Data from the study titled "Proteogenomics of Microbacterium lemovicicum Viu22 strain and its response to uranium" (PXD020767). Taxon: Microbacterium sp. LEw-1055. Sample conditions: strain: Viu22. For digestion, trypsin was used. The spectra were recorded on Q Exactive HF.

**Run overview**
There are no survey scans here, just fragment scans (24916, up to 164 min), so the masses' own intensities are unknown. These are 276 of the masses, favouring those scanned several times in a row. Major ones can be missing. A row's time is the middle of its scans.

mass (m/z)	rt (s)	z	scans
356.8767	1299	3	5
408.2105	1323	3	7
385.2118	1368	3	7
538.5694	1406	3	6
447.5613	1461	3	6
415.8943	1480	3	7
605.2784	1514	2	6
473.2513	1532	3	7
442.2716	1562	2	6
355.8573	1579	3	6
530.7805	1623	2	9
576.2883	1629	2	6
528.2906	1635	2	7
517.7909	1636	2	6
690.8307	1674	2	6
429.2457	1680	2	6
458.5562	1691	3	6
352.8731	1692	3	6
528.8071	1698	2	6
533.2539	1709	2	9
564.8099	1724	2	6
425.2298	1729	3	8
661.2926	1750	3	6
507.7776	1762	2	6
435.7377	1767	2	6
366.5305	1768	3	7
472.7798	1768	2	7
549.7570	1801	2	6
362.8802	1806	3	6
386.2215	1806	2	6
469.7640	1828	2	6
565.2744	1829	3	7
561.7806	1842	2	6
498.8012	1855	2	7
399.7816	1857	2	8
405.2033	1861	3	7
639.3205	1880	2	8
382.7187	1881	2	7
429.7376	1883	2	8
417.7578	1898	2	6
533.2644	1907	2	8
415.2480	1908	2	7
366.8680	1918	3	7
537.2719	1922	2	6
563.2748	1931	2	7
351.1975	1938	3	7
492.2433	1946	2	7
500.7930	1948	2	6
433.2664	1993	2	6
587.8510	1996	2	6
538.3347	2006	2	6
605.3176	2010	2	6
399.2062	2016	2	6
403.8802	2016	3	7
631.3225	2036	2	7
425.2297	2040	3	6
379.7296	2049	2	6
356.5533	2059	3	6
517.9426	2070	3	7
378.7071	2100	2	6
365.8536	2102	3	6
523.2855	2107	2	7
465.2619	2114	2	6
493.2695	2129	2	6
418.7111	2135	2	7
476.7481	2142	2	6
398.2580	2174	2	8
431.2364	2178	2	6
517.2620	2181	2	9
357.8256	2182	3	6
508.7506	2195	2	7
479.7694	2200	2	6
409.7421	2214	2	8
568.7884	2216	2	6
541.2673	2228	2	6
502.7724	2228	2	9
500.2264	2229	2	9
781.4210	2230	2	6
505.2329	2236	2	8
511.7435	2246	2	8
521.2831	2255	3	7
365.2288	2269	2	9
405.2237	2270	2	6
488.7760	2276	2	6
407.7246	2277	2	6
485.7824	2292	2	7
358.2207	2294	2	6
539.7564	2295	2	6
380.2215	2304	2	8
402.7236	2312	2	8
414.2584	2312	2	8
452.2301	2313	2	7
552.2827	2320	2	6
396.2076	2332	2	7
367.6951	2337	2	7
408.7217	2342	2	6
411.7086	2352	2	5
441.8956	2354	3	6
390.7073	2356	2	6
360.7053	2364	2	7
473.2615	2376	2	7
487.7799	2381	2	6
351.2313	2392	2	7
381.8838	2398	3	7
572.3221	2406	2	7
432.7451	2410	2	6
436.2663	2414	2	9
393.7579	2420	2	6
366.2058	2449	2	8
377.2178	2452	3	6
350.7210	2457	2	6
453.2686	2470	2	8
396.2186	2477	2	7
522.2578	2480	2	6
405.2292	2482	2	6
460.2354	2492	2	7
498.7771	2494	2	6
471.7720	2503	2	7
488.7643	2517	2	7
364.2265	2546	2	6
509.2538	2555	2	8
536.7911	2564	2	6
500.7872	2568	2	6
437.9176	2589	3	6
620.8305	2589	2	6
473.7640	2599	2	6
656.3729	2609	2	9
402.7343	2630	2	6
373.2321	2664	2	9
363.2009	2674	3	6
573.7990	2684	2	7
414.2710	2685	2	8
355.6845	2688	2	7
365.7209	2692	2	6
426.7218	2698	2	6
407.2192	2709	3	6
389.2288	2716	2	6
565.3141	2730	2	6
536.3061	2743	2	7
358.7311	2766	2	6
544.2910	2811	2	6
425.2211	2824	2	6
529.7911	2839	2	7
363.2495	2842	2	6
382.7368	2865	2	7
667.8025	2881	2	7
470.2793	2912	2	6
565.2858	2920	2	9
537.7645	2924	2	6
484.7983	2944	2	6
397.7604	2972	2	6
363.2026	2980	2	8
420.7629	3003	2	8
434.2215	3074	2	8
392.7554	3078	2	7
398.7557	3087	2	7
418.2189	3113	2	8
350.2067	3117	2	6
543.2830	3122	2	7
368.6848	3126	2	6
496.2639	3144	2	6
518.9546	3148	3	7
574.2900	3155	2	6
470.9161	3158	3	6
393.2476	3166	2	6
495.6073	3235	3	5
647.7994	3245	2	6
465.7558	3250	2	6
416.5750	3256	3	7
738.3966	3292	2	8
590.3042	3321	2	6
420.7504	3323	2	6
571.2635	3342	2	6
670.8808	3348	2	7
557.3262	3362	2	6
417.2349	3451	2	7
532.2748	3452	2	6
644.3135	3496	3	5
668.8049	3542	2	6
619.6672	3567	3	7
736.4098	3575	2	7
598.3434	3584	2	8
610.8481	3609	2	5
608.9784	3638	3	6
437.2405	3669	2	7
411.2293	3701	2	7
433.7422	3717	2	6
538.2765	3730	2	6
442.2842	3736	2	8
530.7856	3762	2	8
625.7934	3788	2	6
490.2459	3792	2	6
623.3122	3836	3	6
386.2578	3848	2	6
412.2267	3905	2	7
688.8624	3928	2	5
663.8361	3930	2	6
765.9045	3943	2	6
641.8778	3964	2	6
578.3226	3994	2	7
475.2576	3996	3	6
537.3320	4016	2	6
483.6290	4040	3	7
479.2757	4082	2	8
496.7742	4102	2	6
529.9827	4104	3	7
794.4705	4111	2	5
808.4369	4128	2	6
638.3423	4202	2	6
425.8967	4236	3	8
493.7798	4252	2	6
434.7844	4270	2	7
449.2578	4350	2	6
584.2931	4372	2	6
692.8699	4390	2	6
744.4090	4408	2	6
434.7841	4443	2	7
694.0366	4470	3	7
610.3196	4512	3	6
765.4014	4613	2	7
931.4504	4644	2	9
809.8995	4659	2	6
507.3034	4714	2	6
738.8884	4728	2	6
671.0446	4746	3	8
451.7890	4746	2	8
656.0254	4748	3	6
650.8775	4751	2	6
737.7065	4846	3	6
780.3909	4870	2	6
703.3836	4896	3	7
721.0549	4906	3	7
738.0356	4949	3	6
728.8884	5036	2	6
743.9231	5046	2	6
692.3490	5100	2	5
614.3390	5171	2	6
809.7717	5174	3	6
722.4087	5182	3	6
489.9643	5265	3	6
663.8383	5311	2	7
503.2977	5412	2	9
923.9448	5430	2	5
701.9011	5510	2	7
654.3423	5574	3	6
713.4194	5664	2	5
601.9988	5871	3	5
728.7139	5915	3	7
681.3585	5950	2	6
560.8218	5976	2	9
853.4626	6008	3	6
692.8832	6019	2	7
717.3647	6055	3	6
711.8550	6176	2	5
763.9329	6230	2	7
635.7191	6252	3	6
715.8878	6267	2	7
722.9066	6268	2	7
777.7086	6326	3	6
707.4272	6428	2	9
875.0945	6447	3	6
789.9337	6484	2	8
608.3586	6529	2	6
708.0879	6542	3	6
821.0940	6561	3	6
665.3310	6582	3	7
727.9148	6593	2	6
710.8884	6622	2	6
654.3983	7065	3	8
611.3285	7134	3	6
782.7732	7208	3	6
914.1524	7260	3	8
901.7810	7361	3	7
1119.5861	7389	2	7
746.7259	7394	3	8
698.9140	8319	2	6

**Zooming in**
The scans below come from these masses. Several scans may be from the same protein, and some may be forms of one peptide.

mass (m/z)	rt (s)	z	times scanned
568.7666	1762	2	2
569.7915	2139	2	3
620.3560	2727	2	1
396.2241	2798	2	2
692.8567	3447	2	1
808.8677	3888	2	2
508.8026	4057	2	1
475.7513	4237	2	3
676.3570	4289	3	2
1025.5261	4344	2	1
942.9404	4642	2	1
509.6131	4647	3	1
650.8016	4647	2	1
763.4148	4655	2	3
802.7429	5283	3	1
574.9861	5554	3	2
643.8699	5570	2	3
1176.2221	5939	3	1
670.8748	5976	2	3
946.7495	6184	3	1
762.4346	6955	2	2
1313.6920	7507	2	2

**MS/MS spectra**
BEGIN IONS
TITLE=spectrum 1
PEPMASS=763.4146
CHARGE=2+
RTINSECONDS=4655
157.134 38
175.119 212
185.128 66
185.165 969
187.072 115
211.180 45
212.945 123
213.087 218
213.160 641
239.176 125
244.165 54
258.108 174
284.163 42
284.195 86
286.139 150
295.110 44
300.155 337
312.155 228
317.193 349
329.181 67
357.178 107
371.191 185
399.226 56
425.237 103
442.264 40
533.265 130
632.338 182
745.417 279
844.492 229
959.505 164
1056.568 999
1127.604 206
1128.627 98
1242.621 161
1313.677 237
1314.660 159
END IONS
Candidate sequences:
#1 VLADAPDVIVTDAAR (almost certain, 99%)
Fragment assignments: 175.119 -> y1 | 317.193 -> y3 | 533.265 -> y5 | 632.338 -> y6 | 745.417 -> y7 | 844.492 -> y8 | 959.505 -> y9 | 1056.568 -> y10 | 1127.604 -> y11 | 1242.621 -> y12 | 1313.677 -> y13 | 213.160 -> b2 | 284.195 -> b3 | 399.226 -> b4 | 185.165 -> a2 | 157.134 -> int(LA-CO) | 185.128 -> int(LA) | 187.072 -> int(AD) | 213.087 -> int(PD) | 258.108 -> int(ADA) | 300.155 -> int(LAD) | 312.155 -> int(PDV) | 371.191 -> int(LADA) | 425.237 -> int(PDVI)

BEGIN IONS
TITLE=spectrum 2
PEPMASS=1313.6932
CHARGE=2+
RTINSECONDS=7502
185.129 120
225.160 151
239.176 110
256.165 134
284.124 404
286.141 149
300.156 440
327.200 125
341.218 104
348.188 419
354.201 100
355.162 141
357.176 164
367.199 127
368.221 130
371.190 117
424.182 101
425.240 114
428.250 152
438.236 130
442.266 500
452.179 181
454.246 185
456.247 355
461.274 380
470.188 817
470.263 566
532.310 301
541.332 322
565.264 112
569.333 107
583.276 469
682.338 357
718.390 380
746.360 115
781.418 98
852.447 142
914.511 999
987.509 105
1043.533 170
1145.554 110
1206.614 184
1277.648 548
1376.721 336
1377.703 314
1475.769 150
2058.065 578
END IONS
Candidate sequences:
#1 VALEGVPADADIVVAYEPVWAIGSGK (almost certain, 98%)
Fragment assignments: 348.188 -> y4 | 461.274 -> y5 | 532.310 -> y6 | 718.390 -> y7 | 914.511 -> y9 | 1206.614 -> y11 | 1277.648 -> y12 | 1376.721 -> y13 | 1475.769 -> y14 | 2058.065 -> y20 | 470.263 -> b5 | 569.333 -> b6 | 852.447 -> b9 | 442.266 -> a5 | 541.332 -> a6 | 185.129 -> int(AL) | 284.124 -> int(PAD) | 286.141 -> int(EGV) | 300.156 -> int(LEG) | 355.162 -> int(PADA) | 371.190 -> int(ALEG) | 454.246 -> int(PVWA) | 470.188 -> int(PADAD) | 583.276 -> int(PADADI)

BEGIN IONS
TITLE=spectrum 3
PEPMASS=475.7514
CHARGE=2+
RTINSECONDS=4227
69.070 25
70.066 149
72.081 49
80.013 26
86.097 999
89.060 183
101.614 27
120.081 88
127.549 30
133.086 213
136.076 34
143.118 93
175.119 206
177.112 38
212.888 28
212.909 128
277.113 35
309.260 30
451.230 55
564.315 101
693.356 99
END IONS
Candidate sequences:
#1 SGIELFER (almost certain, 99%)
Fragment assignments: 175.119 -> y1 | 451.230 -> y3 | 564.315 -> y4 | 693.356 -> y5 | 86.097 -> immonium L/I | 120.081 -> immonium F

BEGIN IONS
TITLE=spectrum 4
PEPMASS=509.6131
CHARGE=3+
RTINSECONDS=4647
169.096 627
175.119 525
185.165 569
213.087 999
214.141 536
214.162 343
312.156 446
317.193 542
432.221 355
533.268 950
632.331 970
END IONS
Candidate sequences:
#1 VLADAPDVIVTDAAR picked at isotope +1 (highly likely, 90%)
Fragment assignments: 175.119 -> y1 | 317.193 -> y3 | 432.221 -> y4 | 533.268 -> y5 | 632.331 -> y6 | 185.165 -> a2 | 169.096 -> int(AP) | 213.087 -> int(PD) | 312.156 -> int(PDV)

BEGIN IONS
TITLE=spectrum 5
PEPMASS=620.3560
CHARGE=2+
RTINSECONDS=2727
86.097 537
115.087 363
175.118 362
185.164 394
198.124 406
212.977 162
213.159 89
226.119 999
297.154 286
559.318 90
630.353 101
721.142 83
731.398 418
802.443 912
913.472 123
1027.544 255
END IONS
Candidate sequences:
#1 IVPQATAGVVER (almost certain, 99%)
Fragment assignments: 175.118 -> y1 | 559.318 -> y5 | 630.353 -> y6 | 731.398 -> y7 | 802.443 -> y8 | 1027.544 -> y10 | 213.159 -> b2 | 913.472 -> y9-NH3 | 185.164 -> a2 | 198.124 -> int(PQ-CO) | 226.119 -> int(PQ) | 297.154 -> int(PQA) | 86.097 -> immonium L/I

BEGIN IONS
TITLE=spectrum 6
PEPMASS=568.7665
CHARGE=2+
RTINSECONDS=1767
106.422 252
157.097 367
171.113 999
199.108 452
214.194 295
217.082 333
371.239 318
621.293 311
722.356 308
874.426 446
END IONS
Candidate sequences:
#1 TPSETADLM(+15.99)R (highly likely, 90%)
From: a variant or close relative of Succinate--CoA ligase [ADP-forming] subunit alpha (sucD, A0A4Y3QIE1, Microbacterium testaceum)
Fragment assignments: 621.293 -> y5 | 722.356 -> y6 | 199.108 -> b2 | 371.239 -> y3-CH4SO | 874.426 -> y8-CH4SO | 171.113 -> a2 | 217.082 -> int(SE)

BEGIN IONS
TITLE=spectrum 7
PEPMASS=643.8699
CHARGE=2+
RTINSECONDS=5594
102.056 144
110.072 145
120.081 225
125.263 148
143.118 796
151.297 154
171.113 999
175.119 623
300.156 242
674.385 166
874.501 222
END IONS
Candidate sequences:
#1 LGEITVIADSLR (highly likely, 90%)
Fragment assignments: 175.119 -> y1 | 674.385 -> y6 | 874.501 -> y8 | 171.113 -> b2 | 300.156 -> b3 | 143.118 -> a2 | 102.056 -> immonium E

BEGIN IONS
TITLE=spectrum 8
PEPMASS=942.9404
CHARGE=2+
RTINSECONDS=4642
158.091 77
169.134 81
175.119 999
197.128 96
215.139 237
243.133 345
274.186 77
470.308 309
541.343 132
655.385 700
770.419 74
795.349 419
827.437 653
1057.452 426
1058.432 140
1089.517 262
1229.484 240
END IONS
Candidate sequences: unknown

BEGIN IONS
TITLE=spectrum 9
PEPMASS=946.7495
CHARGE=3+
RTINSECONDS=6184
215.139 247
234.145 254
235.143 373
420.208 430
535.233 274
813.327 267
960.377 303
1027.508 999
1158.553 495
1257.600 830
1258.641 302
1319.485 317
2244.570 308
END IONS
Candidate sequences:
#1 ELGELRDVDMVVYDEDFDYDDASK (highly likely, 90%)
Fragment assignments: 234.145 -> y2 | 420.208 -> y4 | 535.233 -> y5 | 813.327 -> y7 | 960.377 -> y8 | 1319.485 -> y11 | 1027.508 -> b9 | 1158.553 -> b10 | 1257.600 -> b11 | 215.139 -> a2

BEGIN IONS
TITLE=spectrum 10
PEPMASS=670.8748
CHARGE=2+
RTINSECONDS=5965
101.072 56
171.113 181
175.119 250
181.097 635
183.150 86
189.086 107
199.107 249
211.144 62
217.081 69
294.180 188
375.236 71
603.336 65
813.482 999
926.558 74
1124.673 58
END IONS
Candidate sequences:
#1 SEPTLPILDLSR (almost certain, 99%)
Fragment assignments: 175.119 -> y1 | 375.236 -> y3 | 603.336 -> y5 | 813.482 -> y7 | 926.558 -> y8 | 1124.673 -> y10 | 217.081 -> b2 | 189.086 -> a2 | 171.113 -> int(PT-CO) | 181.097 -> int(PT-H2O) | 183.150 -> int(LP-CO) | 199.107 -> int(PT) | 211.144 -> int(LP)

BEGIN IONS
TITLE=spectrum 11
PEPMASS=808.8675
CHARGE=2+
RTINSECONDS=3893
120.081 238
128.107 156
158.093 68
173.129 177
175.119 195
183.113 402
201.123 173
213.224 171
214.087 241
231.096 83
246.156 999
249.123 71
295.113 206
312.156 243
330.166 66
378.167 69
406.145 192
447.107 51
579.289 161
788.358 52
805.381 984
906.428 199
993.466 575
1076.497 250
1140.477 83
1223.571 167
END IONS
Candidate sequences:
#1 VTEFM(+15.99)STPEFADAR (almost certain, 99%)
Fragment assignments: 175.119 -> y1 | 246.156 -> y2 | 579.289 -> y5 | 805.381 -> y7 | 906.428 -> y8 | 993.466 -> y9 | 201.123 -> b2 | 330.166 -> b3 | 158.093 -> y1-NH3 | 788.358 -> y7-NH3 | 1076.497 -> y10-CH4SO | 1223.571 -> y11-CH4SO | 183.113 -> b2-H2O | 312.156 -> b3-H2O | 173.129 -> a2 | 231.096 -> int(TE) | 295.113 -> int(FM(+15.99)) | 378.167 -> int(TEF) | 120.081 -> immonium F

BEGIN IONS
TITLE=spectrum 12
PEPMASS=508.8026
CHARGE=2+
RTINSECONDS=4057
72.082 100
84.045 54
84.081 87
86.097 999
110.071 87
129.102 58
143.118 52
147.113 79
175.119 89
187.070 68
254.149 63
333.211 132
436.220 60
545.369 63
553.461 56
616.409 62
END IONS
Candidate sequences:
#1 EGLTAVISVK (almost certain, 99%)
From: DNA gyrase subunit B (gyrB, A0A4Y3QPB6, Microbacterium testaceum)
Fragment assignments: 147.113 -> y1 | 333.211 -> y3 | 545.369 -> y5 | 616.409 -> y6 | 187.070 -> b2 | 129.102 -> y1-H2O | 72.082 -> immonium V | 84.045 -> immonium E-H2O | 84.081 -> immonium K-NH3 | 86.097 -> immonium L/I

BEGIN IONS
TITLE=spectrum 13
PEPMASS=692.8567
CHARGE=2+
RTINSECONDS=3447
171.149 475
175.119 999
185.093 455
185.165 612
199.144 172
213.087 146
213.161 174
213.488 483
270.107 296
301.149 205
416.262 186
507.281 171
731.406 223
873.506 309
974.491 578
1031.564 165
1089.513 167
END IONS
Candidate sequences:
#1 VVPDGADSVEAAVR (highly likely, 90%)
Fragment assignments: 175.119 -> y1 | 416.262 -> y4 | 731.406 -> y7 | 974.491 -> y10 | 1089.513 -> y11 | 199.144 -> b2 | 171.149 -> a2 | 185.093 -> int(PD-CO) | 213.087 -> int(PD) | 270.107 -> int(PDG)

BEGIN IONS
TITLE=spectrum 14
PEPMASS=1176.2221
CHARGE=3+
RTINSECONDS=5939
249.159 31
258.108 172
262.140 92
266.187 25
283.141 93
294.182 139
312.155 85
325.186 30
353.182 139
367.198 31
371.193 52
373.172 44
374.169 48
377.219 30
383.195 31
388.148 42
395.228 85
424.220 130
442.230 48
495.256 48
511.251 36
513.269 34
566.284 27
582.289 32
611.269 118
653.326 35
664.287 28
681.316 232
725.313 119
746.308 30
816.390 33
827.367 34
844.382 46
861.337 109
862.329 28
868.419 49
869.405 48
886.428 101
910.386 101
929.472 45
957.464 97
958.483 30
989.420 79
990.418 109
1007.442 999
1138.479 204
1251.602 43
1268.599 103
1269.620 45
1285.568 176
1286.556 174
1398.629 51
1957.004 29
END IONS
Candidate sequences: unidentified

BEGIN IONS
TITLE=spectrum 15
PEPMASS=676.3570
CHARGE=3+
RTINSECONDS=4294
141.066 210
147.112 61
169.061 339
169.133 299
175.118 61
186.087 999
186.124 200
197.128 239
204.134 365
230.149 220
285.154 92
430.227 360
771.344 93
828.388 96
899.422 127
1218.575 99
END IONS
Candidate sequences:
#1 ANVTKPVVGYVAGFTAPEGK plus a sodium ion in place of a proton (+21.982 Da), site not determined (about even, 40%)
#2 something unlisted (about even, 60%)
From: Succinate--CoA ligase [ADP-forming] subunit alpha (sucD, A0A4Y3QIE1, Microbacterium testaceum), if the peptide is right
Fragment assignments: 147.112 -> y1 | 204.134 -> y2 | 828.388 -> y8 | 899.422 -> y9 | 1218.575 -> y12 | 186.087 -> b2 | 285.154 -> b3 | 186.124 -> y2-H2O | 169.061 -> b2-NH3 | 169.133 -> int(PV-CO) | 197.128 -> int(PV) | 230.149 -> int(TK)

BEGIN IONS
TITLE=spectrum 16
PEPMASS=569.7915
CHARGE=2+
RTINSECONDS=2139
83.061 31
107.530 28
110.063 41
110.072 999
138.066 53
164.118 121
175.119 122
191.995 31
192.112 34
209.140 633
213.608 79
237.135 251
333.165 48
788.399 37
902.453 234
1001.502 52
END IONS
Candidate sequences:
#1 HVNGQWLER (almost certain, 99%)
Fragment assignments: 175.119 -> y1 | 788.399 -> y6 | 902.453 -> y7 | 1001.502 -> y8 | 237.135 -> b2 | 333.165 -> b3-H2O | 209.140 -> a2 | 110.072 -> immonium H

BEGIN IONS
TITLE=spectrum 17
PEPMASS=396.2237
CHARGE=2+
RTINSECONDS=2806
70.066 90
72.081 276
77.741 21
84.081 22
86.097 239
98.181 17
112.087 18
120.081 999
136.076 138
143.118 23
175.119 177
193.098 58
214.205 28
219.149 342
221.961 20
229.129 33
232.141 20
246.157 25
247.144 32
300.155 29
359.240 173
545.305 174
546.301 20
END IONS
Candidate sequences:
#1 FVADLAR (highly likely, 90%)
From: D-inositol 3-phosphate glycosyltransferase (RSA3_12825, A0A147F5Q0, Microbacterium testaceum)
Fragment assignments: 175.119 -> y1 | 246.157 -> y2 | 359.240 -> y3 | 545.305 -> y5 | 247.144 -> b2 | 546.301 -> b5 | 229.129 -> b2-H2O | 219.149 -> a2 | 300.155 -> int(ADL) | 72.081 -> immonium V | 86.097 -> immonium L/I | 112.087 -> immonium R-NH3 | 120.081 -> immonium F

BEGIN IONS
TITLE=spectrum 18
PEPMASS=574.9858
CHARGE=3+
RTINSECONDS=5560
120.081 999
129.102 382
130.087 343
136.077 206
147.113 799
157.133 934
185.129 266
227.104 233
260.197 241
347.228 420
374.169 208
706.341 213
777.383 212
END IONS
Candidate sequences:
#1 IAASDRYIPEFLSLK (highly likely, 90%)
From: phosphoserine transaminase (serC, A0A4Y3QK91, Microbacterium testaceum)
Fragment assignments: 147.113 -> y1 | 260.197 -> y2 | 347.228 -> y3 | 185.129 -> b2 | 777.383 -> b7 | 129.102 -> y1-H2O | 130.087 -> y1-NH3 | 157.133 -> a2 | 227.104 -> int(PE) | 374.169 -> int(PEF) | 120.081 -> immonium F | 136.077 -> immonium Y

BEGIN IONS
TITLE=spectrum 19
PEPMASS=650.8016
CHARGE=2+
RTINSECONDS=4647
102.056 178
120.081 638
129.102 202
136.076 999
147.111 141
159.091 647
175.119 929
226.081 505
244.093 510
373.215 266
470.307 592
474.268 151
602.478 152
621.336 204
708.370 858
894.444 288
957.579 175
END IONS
Candidate sequences:
#1 ENYWSFTPTR (almost certain, 99%)
Fragment assignments: 175.119 -> y1 | 373.215 -> y3 | 474.268 -> y4 | 621.336 -> y5 | 708.370 -> y6 | 894.444 -> y7 | 244.093 -> b2 | 226.081 -> b2-H2O | 102.056 -> a1 | 120.081 -> immonium F | 136.076 -> immonium Y | 159.091 -> immonium W

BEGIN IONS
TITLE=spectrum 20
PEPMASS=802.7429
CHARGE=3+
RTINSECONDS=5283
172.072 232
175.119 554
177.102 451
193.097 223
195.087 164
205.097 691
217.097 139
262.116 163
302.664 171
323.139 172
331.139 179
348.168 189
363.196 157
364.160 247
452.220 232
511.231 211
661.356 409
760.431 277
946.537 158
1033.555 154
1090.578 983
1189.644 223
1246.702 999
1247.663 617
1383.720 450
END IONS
Candidate sequences:
#1 FGGGGYAVSGGLHGVGSSVVNALSTR (highly likely, 90%)
From: DNA gyrase subunit B (gyrB, A0A4Y3QPB6, Microbacterium testaceum)
Fragment assignments: 175.119 -> y1 | 363.196 -> y3 | 661.356 -> y6 | 760.431 -> y7 | 1033.555 -> y10 | 1090.578 -> y11 | 1189.644 -> y12 | 1383.720 -> y14 | 205.097 -> b2 | 262.116 -> b3 | 177.102 -> a2 | 172.072 -> int(GGG) | 195.087 -> int(HG)

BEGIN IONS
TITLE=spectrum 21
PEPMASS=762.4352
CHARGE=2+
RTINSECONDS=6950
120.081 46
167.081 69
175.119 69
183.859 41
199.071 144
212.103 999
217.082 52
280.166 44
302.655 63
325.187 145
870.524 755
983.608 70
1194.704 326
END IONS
Candidate sequences:
#1 ESIPNIPIQMLLR (highly likely, 90%)
Fragment assignments: 175.119 -> y1 | 870.524 -> y7 | 983.608 -> y8 | 1194.704 -> y10 | 217.082 -> b2 | 199.071 -> b2-H2O | 212.103 -> int(PN) | 325.187 -> int(IPN)

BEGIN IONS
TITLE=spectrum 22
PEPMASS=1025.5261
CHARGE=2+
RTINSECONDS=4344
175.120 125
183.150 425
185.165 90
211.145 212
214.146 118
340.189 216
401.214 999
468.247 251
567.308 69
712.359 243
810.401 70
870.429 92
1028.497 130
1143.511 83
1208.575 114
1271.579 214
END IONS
Candidate sequences:
#1 LVPIEQVQDGTGTPVDPER (highly likely, 90%)
From: D-inositol 3-phosphate glycosyltransferase (RSA3_12825, A0A147F5Q0, Microbacterium testaceum)
Fragment assignments: 175.120 -> y1 | 401.214 -> y3 | 712.359 -> y6 | 870.429 -> y8 | 1028.497 -> y10 | 1143.511 -> y11 | 1271.579 -> y12 | 185.165 -> a2 | 183.150 -> int(PI-CO) | 211.145 -> int(PI) | 567.308 -> int(PIEQV)

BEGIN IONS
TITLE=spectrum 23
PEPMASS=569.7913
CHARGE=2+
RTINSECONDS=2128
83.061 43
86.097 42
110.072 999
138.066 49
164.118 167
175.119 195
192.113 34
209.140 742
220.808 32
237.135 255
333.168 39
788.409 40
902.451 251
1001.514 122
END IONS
The same precursor as scan 16 and at about the same time. The peaks in common include that scan's b2, y1, y6, y7 and y8.
Candidate sequences:
#1 HVNGQWLER (almost certain, 99%)
Fragment assignments: 175.119 -> y1 | 788.409 -> y6 | 902.451 -> y7 | 1001.514 -> y8 | 237.135 -> b2 | 333.168 -> b3-H2O | 209.140 -> a2 | 86.097 -> immonium L/I | 110.072 -> immonium H

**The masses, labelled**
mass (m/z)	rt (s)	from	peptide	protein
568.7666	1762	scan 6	TPSETADLM(+15.99)R	a variant or close relative of sucD
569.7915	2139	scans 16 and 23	HVNGQWLER	-
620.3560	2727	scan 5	IVPQATAGVVER	-
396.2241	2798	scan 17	FVADLAR	D-inositol 3-phosphate glycosyltransferase (A0A147F5Q0)
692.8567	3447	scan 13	VVPDGADSVEAAVR	-
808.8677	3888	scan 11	VTEFM(+15.99)STPEFADAR	-
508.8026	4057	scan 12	EGLTAVISVK	gyrB
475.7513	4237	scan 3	SGIELFER	-
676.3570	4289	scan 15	ANVTKPVVGYVAGFTAPEGK with a sodium ion in place of a proton (+21.982 Da) (unlocalised) (only a guess)	sucD, if the peptide is right
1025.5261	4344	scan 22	LVPIEQVQDGTGTPVDPER	D-inositol 3-phosphate glycosyltransferase (A0A147F5Q0)
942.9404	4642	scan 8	unlabelled	-
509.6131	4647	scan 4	VLADAPDVIVTDAAR picked at isotope +1	-
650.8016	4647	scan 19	ENYWSFTPTR	-
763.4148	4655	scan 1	VLADAPDVIVTDAAR	-
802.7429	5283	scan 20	FGGGGYAVSGGLHGVGSSVVNALSTR	gyrB
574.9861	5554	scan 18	IAASDRYIPEFLSLK	serC
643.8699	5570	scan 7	LGEITVIADSLR	-
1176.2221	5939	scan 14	unlabelled	-
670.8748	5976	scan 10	SEPTLPILDLSR	-
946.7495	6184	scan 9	ELGELRDVDMVVYDEDFDYDDASK	-
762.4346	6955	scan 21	ESIPNIPIQMLLR	-
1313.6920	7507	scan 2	VALEGVPADADIVVAYEPVWAIGSGK	-

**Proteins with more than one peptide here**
- Scans 12 and 20: 2 peptides of DNA gyrase subunit B (gyrB, A0A4Y3QPB6, Microbacterium testaceum). These scans cover residues 124-149 and 356-365 of its 679 residues.
- Scans 17 and 22: 2 peptides of D-inositol 3-phosphate glycosyltransferase (RSA3_12825, A0A147F5Q0, Microbacterium testaceum). These scans cover residues 325-350 of its 396 residues.